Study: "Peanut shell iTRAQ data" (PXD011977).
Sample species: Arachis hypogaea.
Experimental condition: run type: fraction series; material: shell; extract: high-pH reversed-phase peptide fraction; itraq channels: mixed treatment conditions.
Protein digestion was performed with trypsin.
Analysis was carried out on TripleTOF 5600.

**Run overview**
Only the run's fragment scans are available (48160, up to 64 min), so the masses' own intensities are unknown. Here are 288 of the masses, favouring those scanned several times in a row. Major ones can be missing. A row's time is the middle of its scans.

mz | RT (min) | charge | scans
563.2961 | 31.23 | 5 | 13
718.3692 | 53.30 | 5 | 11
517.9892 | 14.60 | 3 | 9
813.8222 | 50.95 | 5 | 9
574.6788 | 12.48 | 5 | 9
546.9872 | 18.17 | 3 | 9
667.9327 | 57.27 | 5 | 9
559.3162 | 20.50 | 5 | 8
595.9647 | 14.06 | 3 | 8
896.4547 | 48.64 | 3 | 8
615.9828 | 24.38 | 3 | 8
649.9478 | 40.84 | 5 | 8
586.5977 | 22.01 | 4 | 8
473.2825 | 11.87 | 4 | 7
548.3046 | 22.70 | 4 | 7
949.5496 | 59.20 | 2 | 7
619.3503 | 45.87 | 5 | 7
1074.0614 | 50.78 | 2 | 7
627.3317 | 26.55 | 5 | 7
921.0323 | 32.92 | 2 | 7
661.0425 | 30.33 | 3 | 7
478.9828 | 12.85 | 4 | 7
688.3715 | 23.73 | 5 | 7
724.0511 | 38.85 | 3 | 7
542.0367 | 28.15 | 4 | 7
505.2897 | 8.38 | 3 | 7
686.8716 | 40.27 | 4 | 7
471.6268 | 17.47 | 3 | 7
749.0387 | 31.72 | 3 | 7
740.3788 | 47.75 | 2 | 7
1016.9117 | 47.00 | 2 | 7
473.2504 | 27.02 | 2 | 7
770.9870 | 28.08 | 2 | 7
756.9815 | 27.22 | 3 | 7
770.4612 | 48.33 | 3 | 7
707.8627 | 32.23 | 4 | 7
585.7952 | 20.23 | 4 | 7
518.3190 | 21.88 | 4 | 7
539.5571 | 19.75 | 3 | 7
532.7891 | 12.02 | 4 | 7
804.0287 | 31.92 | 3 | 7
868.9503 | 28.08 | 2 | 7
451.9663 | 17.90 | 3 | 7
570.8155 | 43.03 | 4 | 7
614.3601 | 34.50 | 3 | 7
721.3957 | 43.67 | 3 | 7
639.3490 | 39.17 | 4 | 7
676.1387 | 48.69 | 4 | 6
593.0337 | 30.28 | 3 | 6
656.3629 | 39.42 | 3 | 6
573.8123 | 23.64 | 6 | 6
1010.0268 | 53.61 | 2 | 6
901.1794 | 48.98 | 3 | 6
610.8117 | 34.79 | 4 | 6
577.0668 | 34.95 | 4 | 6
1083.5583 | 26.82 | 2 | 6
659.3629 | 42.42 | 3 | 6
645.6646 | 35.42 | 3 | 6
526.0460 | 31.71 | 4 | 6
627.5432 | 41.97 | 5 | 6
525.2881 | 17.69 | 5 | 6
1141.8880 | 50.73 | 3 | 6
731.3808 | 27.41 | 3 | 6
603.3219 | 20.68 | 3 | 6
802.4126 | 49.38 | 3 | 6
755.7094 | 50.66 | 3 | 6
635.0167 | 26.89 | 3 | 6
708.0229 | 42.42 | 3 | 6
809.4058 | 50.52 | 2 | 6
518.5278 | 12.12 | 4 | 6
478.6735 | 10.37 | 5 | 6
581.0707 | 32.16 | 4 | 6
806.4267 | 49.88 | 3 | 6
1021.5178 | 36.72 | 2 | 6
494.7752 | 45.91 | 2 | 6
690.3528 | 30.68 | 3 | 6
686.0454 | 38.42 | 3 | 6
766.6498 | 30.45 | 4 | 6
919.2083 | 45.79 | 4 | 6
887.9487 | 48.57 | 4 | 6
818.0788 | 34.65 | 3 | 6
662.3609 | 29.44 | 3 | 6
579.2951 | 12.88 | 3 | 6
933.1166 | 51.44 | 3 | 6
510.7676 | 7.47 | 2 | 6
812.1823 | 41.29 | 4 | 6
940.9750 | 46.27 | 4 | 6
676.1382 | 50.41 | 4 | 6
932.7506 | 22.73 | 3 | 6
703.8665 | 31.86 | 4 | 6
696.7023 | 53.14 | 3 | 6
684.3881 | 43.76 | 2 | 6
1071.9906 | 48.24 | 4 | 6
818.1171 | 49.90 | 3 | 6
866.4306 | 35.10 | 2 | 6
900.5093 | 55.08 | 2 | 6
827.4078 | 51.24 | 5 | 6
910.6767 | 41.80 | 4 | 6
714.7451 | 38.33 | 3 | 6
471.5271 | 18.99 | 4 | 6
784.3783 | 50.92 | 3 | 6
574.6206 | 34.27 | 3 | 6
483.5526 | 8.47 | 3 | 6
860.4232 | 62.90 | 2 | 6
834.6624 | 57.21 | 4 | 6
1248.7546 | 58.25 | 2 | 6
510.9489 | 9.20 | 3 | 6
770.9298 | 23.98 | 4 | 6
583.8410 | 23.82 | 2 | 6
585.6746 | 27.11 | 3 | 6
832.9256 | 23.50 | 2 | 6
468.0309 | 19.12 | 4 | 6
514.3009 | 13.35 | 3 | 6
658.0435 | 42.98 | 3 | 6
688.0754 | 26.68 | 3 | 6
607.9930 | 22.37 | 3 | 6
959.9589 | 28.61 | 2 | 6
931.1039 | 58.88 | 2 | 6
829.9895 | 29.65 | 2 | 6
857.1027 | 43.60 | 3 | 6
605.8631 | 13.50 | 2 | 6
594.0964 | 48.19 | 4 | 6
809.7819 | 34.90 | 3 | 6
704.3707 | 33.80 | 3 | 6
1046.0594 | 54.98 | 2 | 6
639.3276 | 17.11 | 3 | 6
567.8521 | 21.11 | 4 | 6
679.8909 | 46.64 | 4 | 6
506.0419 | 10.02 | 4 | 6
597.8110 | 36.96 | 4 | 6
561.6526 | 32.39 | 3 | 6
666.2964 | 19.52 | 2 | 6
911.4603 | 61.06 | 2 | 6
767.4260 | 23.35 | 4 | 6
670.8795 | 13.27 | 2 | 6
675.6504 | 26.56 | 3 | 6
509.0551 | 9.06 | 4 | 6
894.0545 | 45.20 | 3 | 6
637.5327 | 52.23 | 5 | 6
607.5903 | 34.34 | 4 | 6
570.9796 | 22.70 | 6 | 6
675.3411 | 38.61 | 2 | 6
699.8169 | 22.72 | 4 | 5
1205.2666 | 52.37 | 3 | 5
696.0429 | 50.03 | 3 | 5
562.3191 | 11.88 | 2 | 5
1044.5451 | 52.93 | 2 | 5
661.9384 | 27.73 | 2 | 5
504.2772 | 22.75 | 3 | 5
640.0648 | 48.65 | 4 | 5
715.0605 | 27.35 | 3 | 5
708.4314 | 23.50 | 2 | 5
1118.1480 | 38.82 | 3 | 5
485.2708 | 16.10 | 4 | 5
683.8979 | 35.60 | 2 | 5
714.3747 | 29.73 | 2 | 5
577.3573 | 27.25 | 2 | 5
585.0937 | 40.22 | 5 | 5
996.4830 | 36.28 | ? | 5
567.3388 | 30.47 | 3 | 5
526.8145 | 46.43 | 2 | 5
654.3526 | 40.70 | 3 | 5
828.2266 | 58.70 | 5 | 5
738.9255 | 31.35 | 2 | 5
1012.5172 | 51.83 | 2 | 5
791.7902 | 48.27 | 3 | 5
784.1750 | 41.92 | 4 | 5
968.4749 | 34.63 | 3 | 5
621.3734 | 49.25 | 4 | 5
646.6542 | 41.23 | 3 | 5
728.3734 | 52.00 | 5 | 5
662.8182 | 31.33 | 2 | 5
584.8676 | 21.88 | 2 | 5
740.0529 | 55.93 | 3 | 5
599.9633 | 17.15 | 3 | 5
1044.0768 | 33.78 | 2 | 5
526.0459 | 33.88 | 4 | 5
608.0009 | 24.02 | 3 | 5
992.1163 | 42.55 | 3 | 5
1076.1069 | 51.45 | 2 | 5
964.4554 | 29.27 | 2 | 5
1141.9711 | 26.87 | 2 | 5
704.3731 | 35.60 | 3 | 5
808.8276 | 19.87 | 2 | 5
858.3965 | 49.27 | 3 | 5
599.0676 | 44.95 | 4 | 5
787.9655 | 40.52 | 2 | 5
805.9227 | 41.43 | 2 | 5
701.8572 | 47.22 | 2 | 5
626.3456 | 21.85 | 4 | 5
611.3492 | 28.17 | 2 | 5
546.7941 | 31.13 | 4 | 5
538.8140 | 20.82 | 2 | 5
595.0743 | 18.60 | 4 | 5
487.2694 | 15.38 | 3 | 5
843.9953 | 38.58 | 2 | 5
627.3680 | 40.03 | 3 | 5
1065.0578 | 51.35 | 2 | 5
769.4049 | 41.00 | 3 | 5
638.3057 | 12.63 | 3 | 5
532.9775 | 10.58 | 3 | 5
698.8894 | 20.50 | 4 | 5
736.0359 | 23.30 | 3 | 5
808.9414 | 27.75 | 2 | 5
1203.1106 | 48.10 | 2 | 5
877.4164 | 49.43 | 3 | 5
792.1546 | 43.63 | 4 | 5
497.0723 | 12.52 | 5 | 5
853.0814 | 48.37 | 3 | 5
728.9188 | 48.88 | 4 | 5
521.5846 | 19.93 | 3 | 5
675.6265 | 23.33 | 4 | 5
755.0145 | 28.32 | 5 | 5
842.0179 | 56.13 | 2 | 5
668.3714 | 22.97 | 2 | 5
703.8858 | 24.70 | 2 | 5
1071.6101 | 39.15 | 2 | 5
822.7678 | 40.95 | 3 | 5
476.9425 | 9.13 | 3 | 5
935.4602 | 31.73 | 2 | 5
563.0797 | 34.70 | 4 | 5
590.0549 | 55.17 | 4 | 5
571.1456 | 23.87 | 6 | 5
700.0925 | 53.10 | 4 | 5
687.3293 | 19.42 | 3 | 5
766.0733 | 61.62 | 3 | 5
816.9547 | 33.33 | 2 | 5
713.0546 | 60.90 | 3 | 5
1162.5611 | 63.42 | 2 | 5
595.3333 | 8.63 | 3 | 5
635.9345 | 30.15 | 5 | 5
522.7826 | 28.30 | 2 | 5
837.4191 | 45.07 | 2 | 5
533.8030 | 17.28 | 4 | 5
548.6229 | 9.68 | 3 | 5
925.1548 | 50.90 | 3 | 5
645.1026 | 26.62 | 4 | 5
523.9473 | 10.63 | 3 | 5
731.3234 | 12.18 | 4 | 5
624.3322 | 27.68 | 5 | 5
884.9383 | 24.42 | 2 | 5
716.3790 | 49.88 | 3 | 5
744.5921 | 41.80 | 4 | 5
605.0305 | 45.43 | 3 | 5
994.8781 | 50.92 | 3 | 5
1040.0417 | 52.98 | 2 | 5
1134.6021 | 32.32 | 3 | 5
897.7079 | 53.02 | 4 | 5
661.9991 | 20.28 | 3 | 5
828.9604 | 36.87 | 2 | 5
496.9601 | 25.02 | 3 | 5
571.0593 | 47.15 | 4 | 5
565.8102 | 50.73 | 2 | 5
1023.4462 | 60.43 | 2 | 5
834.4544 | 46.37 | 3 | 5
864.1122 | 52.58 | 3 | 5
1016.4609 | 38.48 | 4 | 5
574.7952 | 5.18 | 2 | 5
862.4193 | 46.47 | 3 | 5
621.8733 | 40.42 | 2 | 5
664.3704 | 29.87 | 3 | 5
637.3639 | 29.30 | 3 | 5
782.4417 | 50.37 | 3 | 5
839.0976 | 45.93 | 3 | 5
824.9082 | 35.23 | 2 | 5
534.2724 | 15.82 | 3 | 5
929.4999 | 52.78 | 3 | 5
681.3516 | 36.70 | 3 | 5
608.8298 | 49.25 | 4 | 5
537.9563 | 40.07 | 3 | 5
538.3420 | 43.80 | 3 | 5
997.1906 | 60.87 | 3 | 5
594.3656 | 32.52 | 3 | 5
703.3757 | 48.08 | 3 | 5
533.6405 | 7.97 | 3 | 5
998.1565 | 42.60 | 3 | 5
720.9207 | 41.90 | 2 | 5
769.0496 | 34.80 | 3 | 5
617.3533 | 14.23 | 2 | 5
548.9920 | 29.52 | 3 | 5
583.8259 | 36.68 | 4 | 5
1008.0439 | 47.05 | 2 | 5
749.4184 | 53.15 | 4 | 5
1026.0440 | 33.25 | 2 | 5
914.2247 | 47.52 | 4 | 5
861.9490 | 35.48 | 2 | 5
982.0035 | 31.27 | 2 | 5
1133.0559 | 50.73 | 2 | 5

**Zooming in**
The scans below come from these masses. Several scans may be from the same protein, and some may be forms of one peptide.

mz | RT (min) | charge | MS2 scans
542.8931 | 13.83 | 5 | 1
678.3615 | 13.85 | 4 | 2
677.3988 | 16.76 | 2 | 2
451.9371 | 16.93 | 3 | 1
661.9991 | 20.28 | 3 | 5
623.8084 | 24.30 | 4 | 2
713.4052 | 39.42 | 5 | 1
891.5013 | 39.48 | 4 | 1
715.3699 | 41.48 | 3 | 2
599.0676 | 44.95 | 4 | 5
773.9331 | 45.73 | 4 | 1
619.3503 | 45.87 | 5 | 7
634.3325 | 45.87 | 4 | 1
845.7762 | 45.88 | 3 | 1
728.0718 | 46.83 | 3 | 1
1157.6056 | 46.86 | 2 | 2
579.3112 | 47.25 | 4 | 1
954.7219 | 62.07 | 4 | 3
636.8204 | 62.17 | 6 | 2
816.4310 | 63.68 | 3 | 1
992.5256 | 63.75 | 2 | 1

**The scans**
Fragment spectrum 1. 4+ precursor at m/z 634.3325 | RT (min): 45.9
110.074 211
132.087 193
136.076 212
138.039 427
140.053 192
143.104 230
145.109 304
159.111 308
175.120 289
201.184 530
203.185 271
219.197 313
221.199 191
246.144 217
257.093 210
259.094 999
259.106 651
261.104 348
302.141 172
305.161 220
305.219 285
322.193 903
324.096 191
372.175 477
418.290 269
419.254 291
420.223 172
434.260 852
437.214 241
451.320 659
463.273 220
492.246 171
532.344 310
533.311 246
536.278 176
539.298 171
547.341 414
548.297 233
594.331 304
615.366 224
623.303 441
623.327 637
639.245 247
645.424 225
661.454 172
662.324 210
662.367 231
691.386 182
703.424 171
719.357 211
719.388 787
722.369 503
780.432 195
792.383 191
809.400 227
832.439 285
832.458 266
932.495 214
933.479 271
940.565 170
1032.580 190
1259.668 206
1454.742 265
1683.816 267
Suggested sequence: [iTRAQ8plex]-ELGDFLLVGIHTDQTVSETR
Match probability: 0.90
Competing matches: -
From: Ethanolamine-phosphate cytidylyltransferase (PECT, A0A0R4VP56)
Peaks accounted for:
y(1): 175.120
y(4): 492.246
b(1): 434.260
b(2): 547.341
b(4): 719.388
immonium H: 110.074

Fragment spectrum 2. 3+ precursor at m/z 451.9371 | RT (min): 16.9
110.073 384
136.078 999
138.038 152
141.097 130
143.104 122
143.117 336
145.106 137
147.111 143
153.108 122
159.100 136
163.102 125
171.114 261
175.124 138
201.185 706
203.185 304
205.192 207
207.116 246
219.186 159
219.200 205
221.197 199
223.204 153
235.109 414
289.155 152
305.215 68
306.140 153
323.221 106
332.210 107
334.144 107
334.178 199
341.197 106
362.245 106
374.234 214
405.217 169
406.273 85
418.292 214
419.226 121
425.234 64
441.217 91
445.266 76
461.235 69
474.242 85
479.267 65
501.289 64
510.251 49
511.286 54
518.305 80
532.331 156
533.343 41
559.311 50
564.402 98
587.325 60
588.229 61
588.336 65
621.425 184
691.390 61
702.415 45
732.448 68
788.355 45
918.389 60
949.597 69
Suggested sequence: VAYALSQGLK[iTRAQ8plex]
Match probability: 0.99
Competing matches: -
From: Triosephosphate isomerase (Ahy_B08g094191, A0A444Y8D3)
Peaks accounted for:
y(2): 564.402
y(3): 621.425
y(6): 949.597
b(2): 171.114
b(3): 334.178
b(4): 405.217
b(5): 518.305
y(4)-NH3: 732.448
b(6)-H2O: 587.325
a(2): 143.117
immonium Y: 136.078
tag ion: 305.215

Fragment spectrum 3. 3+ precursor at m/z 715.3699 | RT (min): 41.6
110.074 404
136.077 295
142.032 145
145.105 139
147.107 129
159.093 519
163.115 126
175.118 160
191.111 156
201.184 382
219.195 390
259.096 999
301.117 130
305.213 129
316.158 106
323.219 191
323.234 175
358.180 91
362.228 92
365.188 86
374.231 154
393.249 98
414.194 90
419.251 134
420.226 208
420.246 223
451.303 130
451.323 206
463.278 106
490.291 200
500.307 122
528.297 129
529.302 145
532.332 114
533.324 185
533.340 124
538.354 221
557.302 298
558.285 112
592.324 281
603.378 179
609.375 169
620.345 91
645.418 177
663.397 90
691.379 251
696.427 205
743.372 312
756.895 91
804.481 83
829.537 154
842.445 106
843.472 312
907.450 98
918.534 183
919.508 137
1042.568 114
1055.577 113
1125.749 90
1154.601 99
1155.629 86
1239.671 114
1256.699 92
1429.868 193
Suggested sequence: [iTRAQ8plex]-DHWYPVSLVEDLNPR
Match probability: 0.90
Competing matches: -
From: Rieske domain-containing protein (Ahy_A03g016971, A0A445E4W2)
Peaks accounted for:
y(1): 175.118
y(7): 842.445
y(9): 1042.568
b(1): 420.246
b(2): 557.302
b(3): 743.372
b(10)-H2O++: 756.895
a(2): 529.302
immonium H: 110.074
immonium Y: 136.077
immonium W: 159.093
tag ion: 305.213

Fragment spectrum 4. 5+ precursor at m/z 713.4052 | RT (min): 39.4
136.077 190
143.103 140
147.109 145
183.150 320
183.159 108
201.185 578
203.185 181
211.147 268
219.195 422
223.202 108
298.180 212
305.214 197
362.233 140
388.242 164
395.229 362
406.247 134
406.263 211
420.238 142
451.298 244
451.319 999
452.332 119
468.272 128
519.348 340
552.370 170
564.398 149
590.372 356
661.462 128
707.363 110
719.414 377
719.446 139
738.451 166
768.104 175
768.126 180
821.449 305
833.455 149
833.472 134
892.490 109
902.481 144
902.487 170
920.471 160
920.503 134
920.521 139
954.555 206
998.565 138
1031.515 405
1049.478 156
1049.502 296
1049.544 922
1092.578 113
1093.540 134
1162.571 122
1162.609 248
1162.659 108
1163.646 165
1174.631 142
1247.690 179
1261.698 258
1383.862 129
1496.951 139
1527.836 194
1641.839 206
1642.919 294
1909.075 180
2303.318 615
Suggested sequence: [iTRAQ8plex]-TLAENSELVPPLSPGQEIIRPIENPIK[iTRAQ8plex]
Match probability: 0.99
Competing matches: -
From: dihydroxy-acid dehydratase (Ahy_A04g021271, A0A445DJW8)
Peaks accounted for:
y(1): 451.319
y(2): 564.398
y(3): 661.462
y(9): 1383.862
y(10): 1496.951
y(14)++: 954.555
y(18)+++: 768.126
b(1): 406.263
b(2): 519.348
b(3): 590.372
b(4): 719.414
b(5): 833.472
b(6): 920.503
b(7): 1049.544
b(8): 1162.609
b(9): 1261.698
b(6)-H2O: 902.487
b(7)-H2O: 1031.515
internal PPLS: 395.229
tag ion: 305.214

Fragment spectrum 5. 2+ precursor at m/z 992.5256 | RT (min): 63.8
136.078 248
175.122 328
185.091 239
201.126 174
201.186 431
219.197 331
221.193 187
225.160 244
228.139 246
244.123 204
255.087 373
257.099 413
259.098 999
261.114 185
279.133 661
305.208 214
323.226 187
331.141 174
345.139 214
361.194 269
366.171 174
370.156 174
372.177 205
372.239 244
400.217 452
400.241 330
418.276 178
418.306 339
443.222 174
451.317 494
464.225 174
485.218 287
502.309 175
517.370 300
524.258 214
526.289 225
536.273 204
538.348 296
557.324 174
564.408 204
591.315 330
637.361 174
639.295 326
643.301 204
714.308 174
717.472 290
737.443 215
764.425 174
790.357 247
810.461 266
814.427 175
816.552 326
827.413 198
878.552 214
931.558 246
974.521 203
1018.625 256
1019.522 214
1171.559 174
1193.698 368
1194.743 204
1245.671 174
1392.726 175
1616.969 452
Suggested sequence: no peptide assigned

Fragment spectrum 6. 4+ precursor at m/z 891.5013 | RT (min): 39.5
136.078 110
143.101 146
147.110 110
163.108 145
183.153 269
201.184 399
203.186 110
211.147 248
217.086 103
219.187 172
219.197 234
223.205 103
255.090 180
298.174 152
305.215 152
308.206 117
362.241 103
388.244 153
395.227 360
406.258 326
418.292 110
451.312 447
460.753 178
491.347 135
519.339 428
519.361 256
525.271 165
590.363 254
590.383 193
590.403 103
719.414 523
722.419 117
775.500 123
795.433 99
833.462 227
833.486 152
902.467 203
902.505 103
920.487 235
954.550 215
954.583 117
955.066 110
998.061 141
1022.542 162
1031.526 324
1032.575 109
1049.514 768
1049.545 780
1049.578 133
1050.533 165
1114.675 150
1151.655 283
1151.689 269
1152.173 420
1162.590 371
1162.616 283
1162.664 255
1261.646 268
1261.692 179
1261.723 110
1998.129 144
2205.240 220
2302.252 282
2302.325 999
Same neutral mass as scan 4, at another charge and at about the same time. Recurring here: that scan's b(4), b(5), b(6), b(7), b(8), b(9), y(1) and y(14)++.
Suggested sequence: [iTRAQ8plex]-TLAENSELVPPLSPGQEIIRPIENPIK[iTRAQ8plex]
Match probability: 0.99
Competing matches: -
From: dihydroxy-acid dehydratase (Ahy_A04g021271, A0A445DJW8)
Peaks accounted for:
y(1): 451.312
y(4): 775.500
y(4)++: 388.244
y(7): 1114.675
y(14)++: 954.550
y(15)++: 998.061
y(17): 2205.240
y(18): 2302.325
y(18)++: 1151.689
b(1): 406.258
b(2): 519.339
b(3): 590.383
b(4): 719.414
b(5): 833.462
b(6): 920.487
b(7): 1049.545
b(8): 1162.616
b(9): 1261.692
b(6)-H2O: 902.505
b(7)-H2O: 1031.526
a(2): 491.347
internal PLS: 298.174
internal PPLS: 395.227

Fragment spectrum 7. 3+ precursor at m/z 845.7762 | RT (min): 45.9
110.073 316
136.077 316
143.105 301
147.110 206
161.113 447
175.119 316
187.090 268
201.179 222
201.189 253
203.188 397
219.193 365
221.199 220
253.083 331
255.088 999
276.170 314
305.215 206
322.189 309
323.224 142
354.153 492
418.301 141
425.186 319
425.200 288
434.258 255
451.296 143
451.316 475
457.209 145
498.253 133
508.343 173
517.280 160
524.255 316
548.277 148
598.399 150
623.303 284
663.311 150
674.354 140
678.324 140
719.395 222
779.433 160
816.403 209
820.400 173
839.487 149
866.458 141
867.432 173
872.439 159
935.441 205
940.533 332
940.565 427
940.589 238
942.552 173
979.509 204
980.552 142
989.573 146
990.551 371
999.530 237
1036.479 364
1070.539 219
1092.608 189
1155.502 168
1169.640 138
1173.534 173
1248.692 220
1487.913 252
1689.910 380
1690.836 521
Suggested sequence: [iTRAQ8plex]-ELGDFLLVGIHTDQTVSETR with an M+1 precursor
Match probability: 0.99
Competing matches: -
From: Ethanolamine-phosphate cytidylyltransferase (PECT, A0A0R4VP56)
Peaks accounted for:
y(1): 175.119
y(2): 276.170
y(7): 820.400
y(8): 935.441
y(9): 1036.479
y(10): 1173.534
b(1): 434.258
b(4): 719.395
b(5): 866.458
b(7): 1092.608
b(9): 1248.692
y(6)-H2O: 674.354
immonium H: 110.073

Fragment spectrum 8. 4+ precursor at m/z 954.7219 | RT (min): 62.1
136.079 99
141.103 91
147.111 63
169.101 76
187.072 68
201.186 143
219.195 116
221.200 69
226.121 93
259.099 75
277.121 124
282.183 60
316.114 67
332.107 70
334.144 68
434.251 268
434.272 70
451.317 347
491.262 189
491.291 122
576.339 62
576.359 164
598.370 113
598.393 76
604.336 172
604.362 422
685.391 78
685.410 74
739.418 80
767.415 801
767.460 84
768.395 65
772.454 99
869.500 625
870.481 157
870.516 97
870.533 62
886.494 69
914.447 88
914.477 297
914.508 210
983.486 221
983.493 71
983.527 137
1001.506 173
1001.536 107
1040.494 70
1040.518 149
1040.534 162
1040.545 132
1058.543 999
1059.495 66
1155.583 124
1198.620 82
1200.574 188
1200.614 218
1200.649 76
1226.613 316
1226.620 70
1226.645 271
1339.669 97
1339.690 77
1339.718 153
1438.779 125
Suggested sequence: [iTRAQ8plex]-EGLYFSGPALVFEGEESMIAAISEDPSSFK[iTRAQ8plex]
Match probability: 0.99
Competing matches: -
From: dihydroxy-acid dehydratase (Ahy_A04g021271, A0A445DJW8)
Peaks accounted for:
y(1): 451.317
y(2): 598.393
y(3): 685.410
y(4): 772.454
y(5): 869.500
y(8): 1200.614
b(1): 434.251
b(3): 604.362
b(4): 767.415
b(5): 914.508
b(6): 1001.536
b(7): 1058.543
b(8): 1155.583
b(9): 1226.645
b(10): 1339.718
b(11): 1438.779
b(6)-H2O: 983.527
b(7)-H2O: 1040.534
a(3): 576.359
a(5): 886.494
internal EG: 187.072
internal PAL: 282.183
internal EGE: 316.114
internal SED: 332.107
immonium Y: 136.079

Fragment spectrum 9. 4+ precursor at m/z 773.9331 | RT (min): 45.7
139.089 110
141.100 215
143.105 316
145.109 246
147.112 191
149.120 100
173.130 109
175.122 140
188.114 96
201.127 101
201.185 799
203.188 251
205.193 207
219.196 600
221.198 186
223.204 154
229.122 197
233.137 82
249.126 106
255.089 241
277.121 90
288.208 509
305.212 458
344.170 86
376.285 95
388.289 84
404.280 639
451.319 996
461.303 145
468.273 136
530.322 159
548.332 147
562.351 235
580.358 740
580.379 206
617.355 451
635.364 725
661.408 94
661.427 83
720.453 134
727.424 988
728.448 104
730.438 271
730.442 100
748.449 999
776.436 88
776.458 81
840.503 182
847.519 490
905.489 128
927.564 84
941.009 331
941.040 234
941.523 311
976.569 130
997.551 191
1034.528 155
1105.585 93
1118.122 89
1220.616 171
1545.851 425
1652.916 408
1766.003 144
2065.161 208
Suggested sequence: [iTRAQ8plex]-VGSSLVEEDK[iTRAQ8plex]LDLATSLFEK[iTRAQ8plex]
Match probability: 0.99
Competing matches: -
From: Phosphoglycerate kinase (Ahy_B08g090732, A0A444Y0J8)
Peaks accounted for:
y(1): 451.319
y(2): 580.358
y(3): 727.424
y(4): 840.503
b(1): 404.280
b(2): 461.303
b(3): 548.332
b(4): 635.364
b(5): 748.449
b(6): 847.519
b(7): 976.569
b(8): 1105.585
b(9): 1220.616
b(10): 1652.916
b(11): 1766.003
b(12)++: 941.040
b(13)++: 997.551
b(14): 2065.161
y(2)-H2O: 562.351
b(3)-H2O: 530.322
b(4)-H2O: 617.355
b(5)-H2O: 730.442
b(16)-H2O++: 1118.122
a(1): 376.285
a(5): 720.453
tag ion: 305.212

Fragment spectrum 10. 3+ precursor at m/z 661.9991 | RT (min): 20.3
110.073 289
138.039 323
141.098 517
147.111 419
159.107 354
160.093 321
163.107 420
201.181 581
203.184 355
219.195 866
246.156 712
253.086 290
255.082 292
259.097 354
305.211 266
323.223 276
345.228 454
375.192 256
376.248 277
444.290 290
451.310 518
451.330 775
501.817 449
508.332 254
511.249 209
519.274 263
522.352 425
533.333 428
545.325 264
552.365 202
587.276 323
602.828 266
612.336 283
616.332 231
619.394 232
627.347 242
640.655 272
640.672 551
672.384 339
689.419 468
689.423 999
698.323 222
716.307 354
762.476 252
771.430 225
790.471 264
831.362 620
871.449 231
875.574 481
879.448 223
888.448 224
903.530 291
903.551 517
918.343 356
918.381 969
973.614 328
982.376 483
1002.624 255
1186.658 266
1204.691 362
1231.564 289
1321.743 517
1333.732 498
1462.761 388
Suggested sequence: [iTRAQ8plex]-RIDTLVSDEEM[Oxidation]EAR
Match probability: 0.99
Competing matches: -
From: dihydroxy-acid dehydratase (Ahy_A04g021271, A0A445DJW8)
Peaks accounted for:
y(2): 246.156
y(3): 375.192
y(8): 982.376
b(3): 689.423
b(4): 790.471
b(5): 903.551
b(6): 1002.624
b(6)++: 501.817
b(7)++: 545.325
b(8): 1204.691
b(9): 1333.732
b(10): 1462.761
y(5)-CH4SO: 587.276
y(8)-CH4SO: 918.381
b(8)-H2O: 1186.658
a(4): 762.476
parent-CH4SO+++: 640.672
tag ion: 305.211

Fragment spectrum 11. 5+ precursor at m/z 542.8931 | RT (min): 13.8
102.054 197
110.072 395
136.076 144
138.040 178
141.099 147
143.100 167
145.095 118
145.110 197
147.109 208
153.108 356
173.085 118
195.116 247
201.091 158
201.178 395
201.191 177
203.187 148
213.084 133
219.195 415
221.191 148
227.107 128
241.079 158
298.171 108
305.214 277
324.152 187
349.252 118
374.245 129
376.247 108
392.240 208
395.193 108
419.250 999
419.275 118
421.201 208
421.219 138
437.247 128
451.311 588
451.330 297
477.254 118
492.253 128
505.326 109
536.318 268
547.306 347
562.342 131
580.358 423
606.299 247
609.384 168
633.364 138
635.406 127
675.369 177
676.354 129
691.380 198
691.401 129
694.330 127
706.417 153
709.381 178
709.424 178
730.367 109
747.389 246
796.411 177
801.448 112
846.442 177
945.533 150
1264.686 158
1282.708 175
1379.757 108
Suggested sequence: [iTRAQ8plex]-NQEAVVVTHVPPPEAEEEK[iTRAQ8plex]
Match probability: 0.99
Competing matches: -
From: Patellin-3 (Ahy_A03g012295, A0A445DT01)
Peaks accounted for:
y(1): 451.311
y(2): 580.358
b(1): 419.250
b(2): 547.306
b(3): 676.354
b(4): 747.389
b(5): 846.442
b(6): 945.533
b(9): 1282.708
b(10)++: 691.380
y(2)-H2O: 562.342
y(3)-H2O: 691.401
b(4)-NH3: 730.367
b(9)-H2O: 1264.686
internal PPE: 324.152
internal PPEA: 395.193
internal VVTH: 437.247
immonium E: 102.054
immonium H: 110.072
tag ion: 305.214

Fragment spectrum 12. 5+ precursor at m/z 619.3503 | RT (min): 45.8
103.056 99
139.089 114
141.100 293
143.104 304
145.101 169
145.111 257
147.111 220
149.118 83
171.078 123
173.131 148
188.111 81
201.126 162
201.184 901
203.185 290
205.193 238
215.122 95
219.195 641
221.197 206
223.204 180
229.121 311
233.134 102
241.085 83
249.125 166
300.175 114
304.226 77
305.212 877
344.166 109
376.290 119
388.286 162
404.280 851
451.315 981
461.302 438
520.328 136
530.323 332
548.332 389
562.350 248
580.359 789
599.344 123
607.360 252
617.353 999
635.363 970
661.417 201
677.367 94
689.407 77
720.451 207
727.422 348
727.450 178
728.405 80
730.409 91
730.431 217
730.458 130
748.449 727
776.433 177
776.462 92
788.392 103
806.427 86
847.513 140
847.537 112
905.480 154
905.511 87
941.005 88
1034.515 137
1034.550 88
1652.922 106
Same neutral mass as scan 9, at another charge and at about the same time. The peaks in common include scan 9's b(3), b(4), b(5), b(6), b(10), y(1), y(2) and y(3).
Suggested sequence: [iTRAQ8plex]-VGSSLVEEDK[iTRAQ8plex]LDLATSLFEK[iTRAQ8plex]
Match probability: 0.99
Competing matches: -
From: Phosphoglycerate kinase (Ahy_B08g090732, A0A444Y0J8)
Peaks accounted for:
y(1): 451.315
y(2): 580.359
y(3): 727.422
b(1): 404.280
b(2): 461.302
b(3): 548.332
b(4): 635.363
b(5): 748.449
b(6): 847.513
b(10): 1652.922
y(2)-H2O: 562.350
b(3)-H2O: 530.323
b(4)-H2O: 617.353
b(5)-H2O: 730.431
a(5): 720.451
internal DK[iTRAQ8plex]L: 661.417
tag ion: 305.212

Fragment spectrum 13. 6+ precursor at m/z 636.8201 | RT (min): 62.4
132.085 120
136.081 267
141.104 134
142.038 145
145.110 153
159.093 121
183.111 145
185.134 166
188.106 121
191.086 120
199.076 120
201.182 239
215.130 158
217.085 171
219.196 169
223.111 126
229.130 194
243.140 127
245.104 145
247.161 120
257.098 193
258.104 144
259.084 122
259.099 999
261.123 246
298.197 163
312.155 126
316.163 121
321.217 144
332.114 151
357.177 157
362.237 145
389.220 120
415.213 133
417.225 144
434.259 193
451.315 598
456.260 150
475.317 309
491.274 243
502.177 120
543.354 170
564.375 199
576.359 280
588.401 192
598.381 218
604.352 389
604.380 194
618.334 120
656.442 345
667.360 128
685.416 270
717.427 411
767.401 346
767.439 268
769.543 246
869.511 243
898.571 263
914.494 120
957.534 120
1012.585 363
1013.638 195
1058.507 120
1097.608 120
The same neutral mass as scan 8, at another charge and at about the same time. Shared peaks include scan 8's b(1), b(3), b(5), y(1), y(2), y(3) and y(5).
Suggested sequence: [iTRAQ8plex]-EGLYFSGPALVFEGEESMIAAISEDPSSFK[iTRAQ8plex]
Match probability: 0.90
Competing matches: -
From: dihydroxy-acid dehydratase (Ahy_A04g021271, A0A445DJW8)
Peaks accounted for:
y(1): 451.315
y(2): 598.381
y(3): 685.416
y(5): 869.511
b(1): 434.259
b(2): 491.274
b(3): 604.352
b(4): 767.439
b(5): 914.494
a(3): 576.359

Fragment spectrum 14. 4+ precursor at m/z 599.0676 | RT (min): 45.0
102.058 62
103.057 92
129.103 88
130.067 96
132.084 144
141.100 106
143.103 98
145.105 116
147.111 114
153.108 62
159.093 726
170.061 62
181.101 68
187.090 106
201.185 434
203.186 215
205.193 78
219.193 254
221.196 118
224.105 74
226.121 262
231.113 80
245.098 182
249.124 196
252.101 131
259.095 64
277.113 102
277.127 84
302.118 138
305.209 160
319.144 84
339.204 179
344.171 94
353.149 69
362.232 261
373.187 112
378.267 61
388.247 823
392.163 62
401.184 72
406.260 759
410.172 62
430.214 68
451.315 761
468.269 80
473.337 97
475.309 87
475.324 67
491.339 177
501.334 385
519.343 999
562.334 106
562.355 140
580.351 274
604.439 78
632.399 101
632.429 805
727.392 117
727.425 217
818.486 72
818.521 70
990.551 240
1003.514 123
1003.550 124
Suggested sequence: [iTRAQ8plex]-TIIWN[Deamidated]GPM[Oxidation]GVFEFEK[iTRAQ8plex]
Match probability: 0.95
Competing matches: -
From: Phosphoglycerate kinase (Ahy_B08g090732, A0A444Y0J8)
Peaks accounted for:
y(1): 451.315
y(2): 580.351
y(3): 727.425
y(5): 1003.550
b(1): 406.260
b(2): 519.343
b(3): 632.429
b(4): 818.521
b(6): 990.551
y(2)-H2O: 562.355
b(2)-H2O: 501.334
a(1): 378.267
a(3): 604.439
internal GPM[Oxidation]: 302.118
internal PM[Oxidation]GV: 401.184
immonium W: 159.093
tag ion: 305.209

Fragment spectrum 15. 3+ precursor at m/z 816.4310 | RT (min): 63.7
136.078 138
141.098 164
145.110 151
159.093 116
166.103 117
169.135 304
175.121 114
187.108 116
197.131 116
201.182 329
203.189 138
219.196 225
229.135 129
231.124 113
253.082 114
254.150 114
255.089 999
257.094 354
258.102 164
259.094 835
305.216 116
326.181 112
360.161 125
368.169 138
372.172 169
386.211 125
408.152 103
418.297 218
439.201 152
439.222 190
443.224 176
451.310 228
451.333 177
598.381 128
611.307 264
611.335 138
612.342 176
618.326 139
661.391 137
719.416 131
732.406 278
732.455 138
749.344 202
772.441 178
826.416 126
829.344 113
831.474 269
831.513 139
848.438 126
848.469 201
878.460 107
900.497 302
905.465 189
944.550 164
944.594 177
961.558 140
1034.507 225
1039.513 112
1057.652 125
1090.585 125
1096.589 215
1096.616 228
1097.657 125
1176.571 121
Suggested sequence: [iTRAQ8plex]-LADGAVLIVDAAEGVMVNTER
Match probability: 0.99
Competing matches: -
From: SNU114 homolog (Ahy_A01g001309, A0A445EN56)
Peaks accounted for:
y(1): 175.121
y(5): 618.326
y(7): 848.438
y(8): 905.465
y(9): 1034.507
y(11): 1176.571
b(1): 418.297
b(4): 661.391
b(5): 732.406
b(6): 831.474
b(7): 944.594
b(8): 1057.652
tag ion: 305.216

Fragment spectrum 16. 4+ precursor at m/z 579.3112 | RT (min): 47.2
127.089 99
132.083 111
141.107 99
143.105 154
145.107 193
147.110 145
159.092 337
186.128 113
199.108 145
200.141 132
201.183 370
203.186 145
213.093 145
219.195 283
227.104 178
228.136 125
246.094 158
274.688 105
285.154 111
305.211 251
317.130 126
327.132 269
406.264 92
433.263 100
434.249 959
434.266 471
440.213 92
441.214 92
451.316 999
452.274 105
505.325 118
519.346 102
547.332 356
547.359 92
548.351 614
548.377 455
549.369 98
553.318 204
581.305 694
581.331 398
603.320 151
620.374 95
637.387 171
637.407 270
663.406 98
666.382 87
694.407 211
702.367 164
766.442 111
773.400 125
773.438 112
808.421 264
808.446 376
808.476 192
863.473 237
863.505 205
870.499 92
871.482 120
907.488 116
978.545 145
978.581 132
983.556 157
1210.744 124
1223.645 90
Suggested sequence: [iTRAQ8plex]-EFINVAMNIDPEWK[iTRAQ8plex]
Match probability: 0.99
Competing matches: -
From: Asparagine synthetase [glutamine-hydrolyzing] (Ahy_A07g032414, A0A444YB10)
Peaks accounted for:
y(1): 451.316
y(2): 637.407
y(3): 766.442
y(4): 863.505
y(7)++: 603.320
b(1): 434.249
b(2): 581.331
b(3): 694.407
b(4): 808.446
b(6): 978.545
b(8): 1223.645
y(2)-NH3: 620.374
a(1): 406.264
a(2): 553.318
internal NVA: 285.154
internal NIDP: 440.213
immonium W: 159.092
tag ion: 305.211

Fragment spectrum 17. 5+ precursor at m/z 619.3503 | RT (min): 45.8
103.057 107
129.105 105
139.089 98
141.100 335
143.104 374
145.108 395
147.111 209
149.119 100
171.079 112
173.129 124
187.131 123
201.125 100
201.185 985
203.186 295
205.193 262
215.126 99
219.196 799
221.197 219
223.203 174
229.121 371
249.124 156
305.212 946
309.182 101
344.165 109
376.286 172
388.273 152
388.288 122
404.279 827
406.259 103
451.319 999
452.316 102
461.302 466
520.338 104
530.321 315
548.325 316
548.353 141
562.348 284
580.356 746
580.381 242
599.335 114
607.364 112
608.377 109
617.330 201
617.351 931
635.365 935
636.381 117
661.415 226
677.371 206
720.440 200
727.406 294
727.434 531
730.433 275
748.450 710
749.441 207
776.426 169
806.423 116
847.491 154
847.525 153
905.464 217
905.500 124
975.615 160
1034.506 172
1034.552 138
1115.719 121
The same precursor as scan 12 and at about the same time. Recurring here: that scan's b(2), b(3), b(4), b(5), b(6), y(1), y(2) and y(3).
Suggested sequence: [iTRAQ8plex]-VGSSLVEEDK[iTRAQ8plex]LDLATSLFEK[iTRAQ8plex]
Match probability: 0.90
Competing matches: -
From: Phosphoglycerate kinase (Ahy_B08g090732, A0A444Y0J8)
Peaks accounted for:
y(1): 451.319
y(2): 580.356
y(3): 727.434
b(1): 404.279
b(2): 461.302
b(3): 548.325
b(4): 635.365
b(5): 748.450
b(6): 847.525
y(2)-H2O: 562.348
b(3)-H2O: 530.321
b(4)-H2O: 617.351
b(5)-H2O: 730.433
a(1): 376.286
a(3): 520.338
internal SL-CO: 173.129
internal SL: 201.125
internal DK[iTRAQ8plex]L: 661.415
internal EEDK[iTRAQ8plex]: 806.423
tag ion: 305.212

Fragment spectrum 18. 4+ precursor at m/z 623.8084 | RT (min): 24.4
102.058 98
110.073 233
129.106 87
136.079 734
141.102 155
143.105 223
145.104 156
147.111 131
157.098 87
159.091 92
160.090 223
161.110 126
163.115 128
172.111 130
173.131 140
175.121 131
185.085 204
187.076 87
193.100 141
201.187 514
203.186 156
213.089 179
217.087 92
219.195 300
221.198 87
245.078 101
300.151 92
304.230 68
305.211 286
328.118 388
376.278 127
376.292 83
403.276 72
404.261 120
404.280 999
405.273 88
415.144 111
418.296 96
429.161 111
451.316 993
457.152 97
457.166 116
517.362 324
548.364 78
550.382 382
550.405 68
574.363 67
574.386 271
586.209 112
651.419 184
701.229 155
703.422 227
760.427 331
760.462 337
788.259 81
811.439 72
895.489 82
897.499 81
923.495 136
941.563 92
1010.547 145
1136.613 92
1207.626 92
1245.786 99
Suggested sequence: [iTRAQ8plex]-VLGEGYSPDDEEDMTVK[iTRAQ8plex]
Match probability: 0.99
Competing matches: -
From: SNU114 homolog (Ahy_A01g001309, A0A445EN56)
Peaks accounted for:
y(1): 451.316
y(2): 550.382
y(5): 897.499
b(1): 404.280
b(2): 517.362
b(3): 574.386
b(4): 703.422
b(5): 760.462
b(7): 1010.547
a(1): 376.292
internal SPDD: 415.144
internal PDDE: 457.152
internal PDDEED: 701.229
immonium Y: 136.079
tag ion: 305.211

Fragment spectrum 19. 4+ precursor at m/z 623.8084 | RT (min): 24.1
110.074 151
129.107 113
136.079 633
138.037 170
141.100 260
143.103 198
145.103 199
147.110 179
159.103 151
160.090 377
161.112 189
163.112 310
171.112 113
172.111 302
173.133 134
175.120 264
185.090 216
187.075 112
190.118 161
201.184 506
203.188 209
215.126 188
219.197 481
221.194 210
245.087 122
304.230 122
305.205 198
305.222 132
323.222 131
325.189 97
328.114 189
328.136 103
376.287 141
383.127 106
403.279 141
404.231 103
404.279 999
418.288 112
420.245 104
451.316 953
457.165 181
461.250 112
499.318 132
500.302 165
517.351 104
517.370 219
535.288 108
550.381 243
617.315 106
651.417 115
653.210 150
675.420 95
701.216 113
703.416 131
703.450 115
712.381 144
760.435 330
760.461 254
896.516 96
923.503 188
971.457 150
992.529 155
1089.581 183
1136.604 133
The same precursor as scan 18 and at about the same time. Shared peaks include that scan's b(1), b(2), b(4), b(5), y(1) and y(2).
Suggested sequence: [iTRAQ8plex]-VLGEGYSPDDEEDMTVK[iTRAQ8plex]
Match probability: 0.90
Competing matches: -
From: SNU114 homolog (Ahy_A01g001309, A0A445EN56)
Peaks accounted for:
y(1): 451.316
y(2): 550.381
b(1): 404.279
b(2): 517.370
b(4): 703.416
b(5): 760.461
b(6): 923.503
b(7)-H2O: 992.529
b(8)-H2O: 1089.581
a(1): 376.287
internal PDD: 328.114

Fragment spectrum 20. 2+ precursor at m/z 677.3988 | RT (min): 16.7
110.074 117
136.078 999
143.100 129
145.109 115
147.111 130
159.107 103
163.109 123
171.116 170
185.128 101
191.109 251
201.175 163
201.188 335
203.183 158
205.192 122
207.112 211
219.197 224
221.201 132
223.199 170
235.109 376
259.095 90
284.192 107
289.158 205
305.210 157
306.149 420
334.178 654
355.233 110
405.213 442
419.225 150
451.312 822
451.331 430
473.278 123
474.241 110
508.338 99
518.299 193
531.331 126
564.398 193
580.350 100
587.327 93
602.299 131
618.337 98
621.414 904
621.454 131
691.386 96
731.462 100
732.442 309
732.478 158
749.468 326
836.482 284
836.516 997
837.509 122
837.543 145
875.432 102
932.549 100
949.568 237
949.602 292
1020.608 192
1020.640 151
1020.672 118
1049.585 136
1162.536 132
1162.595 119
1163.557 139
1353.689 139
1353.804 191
Same neutral mass as scan 2, in a different charge state and at about the same time. Recurring here: scan 2's b(2), b(3), b(4), b(5), y(2), y(3) and y(6).
Suggested sequence: VAYALSQGLK[iTRAQ8plex]
Match probability: 0.99
Competing matches: -
From: Triosephosphate isomerase (Ahy_B08g094191, A0A444Y8D3)
Peaks accounted for:
y(1): 451.312
y(2): 564.398
y(3): 621.414
y(5): 836.516
y(6): 949.602
y(7): 1020.640
b(2): 171.116
b(3): 334.178
b(4): 405.213
b(5): 518.299
b(6)-H2O: 587.327
parent: 1353.804
internal AL: 185.128
internal AY-CO: 207.112
internal AY: 235.109
immonium Y: 136.078

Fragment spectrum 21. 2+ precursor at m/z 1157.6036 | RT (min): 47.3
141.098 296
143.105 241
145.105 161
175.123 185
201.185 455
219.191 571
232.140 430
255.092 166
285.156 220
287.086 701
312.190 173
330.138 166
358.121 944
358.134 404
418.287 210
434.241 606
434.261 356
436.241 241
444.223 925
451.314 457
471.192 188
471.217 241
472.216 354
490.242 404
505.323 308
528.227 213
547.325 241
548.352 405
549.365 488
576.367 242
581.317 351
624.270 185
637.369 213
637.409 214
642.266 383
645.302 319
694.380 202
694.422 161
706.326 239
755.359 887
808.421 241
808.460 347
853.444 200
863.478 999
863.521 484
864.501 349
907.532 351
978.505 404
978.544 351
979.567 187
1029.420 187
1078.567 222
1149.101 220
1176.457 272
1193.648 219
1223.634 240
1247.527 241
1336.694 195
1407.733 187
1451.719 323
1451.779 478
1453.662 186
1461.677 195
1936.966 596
Same neutral mass as scan 16, in a different charge state and at about the same time. Recurring here: scan 16's b(2), b(4), b(6), b(8), y(1) and y(2).
Suggested sequence: [iTRAQ8plex]-EFINVAMNIDPEWK[iTRAQ8plex]
Match probability: 0.99
Competing matches: -
From: Asparagine synthetase [glutamine-hydrolyzing] (Ahy_A07g032414, A0A444YB10)
Peaks accounted for:
y(1): 451.314
y(2): 637.409
y(4): 863.478
y(5): 978.505
y(8): 1336.694
y(9): 1407.733
b(1): 434.261
b(2): 581.317
b(4): 808.460
b(5): 907.532
b(6): 978.544
b(8): 1223.634
b(10): 1451.779
parent-NH3++: 1149.101
internal NVA: 285.156

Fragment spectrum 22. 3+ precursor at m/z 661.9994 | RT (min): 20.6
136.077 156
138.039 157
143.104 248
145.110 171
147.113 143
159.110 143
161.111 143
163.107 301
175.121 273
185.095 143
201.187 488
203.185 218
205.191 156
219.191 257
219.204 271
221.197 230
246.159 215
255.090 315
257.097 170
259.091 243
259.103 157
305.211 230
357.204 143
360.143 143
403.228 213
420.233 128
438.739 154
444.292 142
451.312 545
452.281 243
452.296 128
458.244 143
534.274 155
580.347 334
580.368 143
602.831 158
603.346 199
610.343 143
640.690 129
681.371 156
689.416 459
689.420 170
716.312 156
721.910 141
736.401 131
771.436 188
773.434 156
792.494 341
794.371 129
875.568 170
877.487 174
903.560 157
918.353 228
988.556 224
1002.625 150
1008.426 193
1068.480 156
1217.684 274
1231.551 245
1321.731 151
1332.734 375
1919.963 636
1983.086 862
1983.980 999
Same precursor as scan 10 and at about the same time. The peaks in common include scan 10's b(3), b(5), b(6) and y(2).
Suggested sequence: [iTRAQ8plex]-RIDTLVSDEEM[Oxidation]EAR
Match probability: 0.90
Competing matches: -
From: dihydroxy-acid dehydratase (Ahy_A04g021271, A0A445DJW8)
Peaks accounted for:
y(1): 175.121
y(2): 246.159
b(3): 689.420
b(5): 903.560
b(5)++: 452.281
b(6): 1002.625
b(4)-NH3: 773.434
a(5): 875.568
tag ion: 305.211

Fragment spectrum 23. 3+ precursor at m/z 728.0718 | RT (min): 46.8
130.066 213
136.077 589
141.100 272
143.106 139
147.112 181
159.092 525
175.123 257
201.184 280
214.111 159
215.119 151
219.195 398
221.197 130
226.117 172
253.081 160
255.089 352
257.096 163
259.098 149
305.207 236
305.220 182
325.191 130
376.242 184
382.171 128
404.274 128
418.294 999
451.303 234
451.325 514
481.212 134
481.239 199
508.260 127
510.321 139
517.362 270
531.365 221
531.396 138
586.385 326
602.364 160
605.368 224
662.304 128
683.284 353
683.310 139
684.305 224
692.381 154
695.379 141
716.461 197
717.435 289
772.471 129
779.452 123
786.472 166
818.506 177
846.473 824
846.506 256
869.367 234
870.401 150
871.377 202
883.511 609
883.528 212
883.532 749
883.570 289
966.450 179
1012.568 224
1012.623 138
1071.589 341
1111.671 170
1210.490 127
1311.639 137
Suggested sequence: [iTRAQ8plex]-ILGEEPQVEPALNSILR
Match probability: 0.99
Competing matches: -
From: Golgin candidate 6 (Ahy_B05g074471, A0A444YYY1)
Peaks accounted for:
y(5): 602.364
y(7): 786.472
y(8): 883.532
y(9): 1012.568
b(1): 418.294
b(2): 531.365
b(4): 717.435
b(5): 846.473
b(7): 1071.589

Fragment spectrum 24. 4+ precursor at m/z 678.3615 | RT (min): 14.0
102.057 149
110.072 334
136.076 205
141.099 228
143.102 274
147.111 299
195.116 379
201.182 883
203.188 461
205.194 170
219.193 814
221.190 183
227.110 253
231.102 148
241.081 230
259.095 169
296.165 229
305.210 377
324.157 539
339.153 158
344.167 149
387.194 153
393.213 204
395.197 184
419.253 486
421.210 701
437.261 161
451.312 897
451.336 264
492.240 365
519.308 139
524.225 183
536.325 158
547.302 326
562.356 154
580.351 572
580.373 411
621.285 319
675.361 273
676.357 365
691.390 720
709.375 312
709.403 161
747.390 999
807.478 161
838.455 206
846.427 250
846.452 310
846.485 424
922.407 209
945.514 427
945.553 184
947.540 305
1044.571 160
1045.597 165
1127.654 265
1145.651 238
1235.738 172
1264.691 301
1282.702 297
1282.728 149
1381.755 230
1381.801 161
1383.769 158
The same neutral mass as scan 11, at another charge and at about the same time. The peaks in common include that scan's b(3), b(4), b(5), b(6), b(9), b(10)++, y(1) and y(2).
Suggested sequence: [iTRAQ8plex]-NQEAVVVTHVPPPEAEEEK[iTRAQ8plex]
Match probability: 0.99
Competing matches: -
From: Patellin-3 (Ahy_A03g012295, A0A445DT01)
Peaks accounted for:
y(1): 451.312
y(2): 580.351
y(3): 709.403
y(4): 838.455
b(1): 419.253
b(2): 547.302
b(3): 676.357
b(4): 747.390
b(5): 846.452
b(6): 945.514
b(8): 1145.651
b(9): 1282.702
b(10): 1381.755
b(10)++: 691.390
y(2)-H2O: 562.356
b(8)-H2O: 1127.654
b(9)-H2O: 1264.691
a(2): 519.308
internal PPPEA: 492.240
internal PPPEAE: 621.285
immonium H: 110.072
tag ion: 305.210

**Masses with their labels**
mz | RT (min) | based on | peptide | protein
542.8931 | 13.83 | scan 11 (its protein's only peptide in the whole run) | [iTRAQ8plex]-NQEAVVVTHVPPPEAEEEK[iTRAQ8plex] | Patellin-3 (A0A445DT01) (rests on one peptide)
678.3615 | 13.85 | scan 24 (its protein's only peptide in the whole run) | [iTRAQ8plex]-NQEAVVVTHVPPPEAEEEK[iTRAQ8plex] | Patellin-3 (A0A445DT01) (rests on one peptide)
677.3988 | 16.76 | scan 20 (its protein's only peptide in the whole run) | VAYALSQGLK[iTRAQ8plex] | Triosephosphate isomerase (A0A444Y8D3) (rests on one peptide)
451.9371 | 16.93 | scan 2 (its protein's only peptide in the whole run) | VAYALSQGLK[iTRAQ8plex] | Triosephosphate isomerase (A0A444Y8D3) (rests on one peptide)
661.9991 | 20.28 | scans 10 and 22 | [iTRAQ8plex]-RIDTLVSDEEM[Oxidation]EAR | dihydroxy-acid dehydratase (A0A445DJW8)
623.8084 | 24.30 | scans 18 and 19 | [iTRAQ8plex]-VLGEGYSPDDEEDMTVK[iTRAQ8plex] | SNU114 homolog (A0A445EN56)
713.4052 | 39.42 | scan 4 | [iTRAQ8plex]-TLAENSELVPPLSPGQEIIRPIENPIK[iTRAQ8plex] | dihydroxy-acid dehydratase (A0A445DJW8)
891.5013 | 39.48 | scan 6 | [iTRAQ8plex]-TLAENSELVPPLSPGQEIIRPIENPIK[iTRAQ8plex] | dihydroxy-acid dehydratase (A0A445DJW8)
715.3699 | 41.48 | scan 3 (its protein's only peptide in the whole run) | [iTRAQ8plex]-DHWYPVSLVEDLNPR | Rieske domain-containing protein (A0A445E4W2) (rests on one peptide)
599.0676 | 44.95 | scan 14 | [iTRAQ8plex]-TIIWN[Deamidated]GPM[Oxidation]GVFEFEK[iTRAQ8plex] | Phosphoglycerate kinase (A0A444Y0J8)
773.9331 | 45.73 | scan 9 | [iTRAQ8plex]-VGSSLVEEDK[iTRAQ8plex]LDLATSLFEK[iTRAQ8plex] | Phosphoglycerate kinase (A0A444Y0J8)
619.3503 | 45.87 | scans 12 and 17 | [iTRAQ8plex]-VGSSLVEEDK[iTRAQ8plex]LDLATSLFEK[iTRAQ8plex] | Phosphoglycerate kinase (A0A444Y0J8)
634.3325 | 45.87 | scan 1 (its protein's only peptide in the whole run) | [iTRAQ8plex]-ELGDFLLVGIHTDQTVSETR | PECT (rests on one peptide)
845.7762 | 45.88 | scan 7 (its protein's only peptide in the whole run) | [iTRAQ8plex]-ELGDFLLVGIHTDQTVSETR with an M+1 precursor | PECT (rests on one peptide)
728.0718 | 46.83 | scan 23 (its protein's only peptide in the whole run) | [iTRAQ8plex]-ILGEEPQVEPALNSILR | Golgin candidate 6 (A0A444YYY1) (rests on one peptide)
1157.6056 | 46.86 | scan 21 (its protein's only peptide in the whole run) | [iTRAQ8plex]-EFINVAMNIDPEWK[iTRAQ8plex] | Asparagine synthetase [glutamine-hydrolyzing] (A0A444YB10) (rests on one peptide)
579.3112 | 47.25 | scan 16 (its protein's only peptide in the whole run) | [iTRAQ8plex]-EFINVAMNIDPEWK[iTRAQ8plex] | Asparagine synthetase [glutamine-hydrolyzing] (A0A444YB10) (rests on one peptide)
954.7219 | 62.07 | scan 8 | [iTRAQ8plex]-EGLYFSGPALVFEGEESMIAAISEDPSSFK[iTRAQ8plex] | dihydroxy-acid dehydratase (A0A445DJW8)
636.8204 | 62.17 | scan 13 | [iTRAQ8plex]-EGLYFSGPALVFEGEESMIAAISEDPSSFK[iTRAQ8plex] | dihydroxy-acid dehydratase (A0A445DJW8)
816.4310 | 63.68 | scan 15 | [iTRAQ8plex]-LADGAVLIVDAAEGVMVNTER | SNU114 homolog (A0A445EN56)
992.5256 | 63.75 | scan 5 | unlabelled | -

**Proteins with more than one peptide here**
- Scans 4, 6, 8, 10, 13 and 22: 3 peptides of dihydroxy-acid dehydratase (Ahy_A04g021271, A0A445DJW8). These scans cover residues 396-422, 447-476 and 559-572 of its 606 residues.
- Scans 9, 12, 14 and 17: 2 peptides of Phosphoglycerate kinase (Ahy_B08g090732, A0A444Y0J8). These scans cover residues 238-257 and 344-358 of its 428 residues.
- Scans 15, 18 and 19: 2 peptides of SNU114 homolog (Ahy_A01g001309, A0A445EN56). These scans cover residues 242-262 and 533-549 of its 997 residues.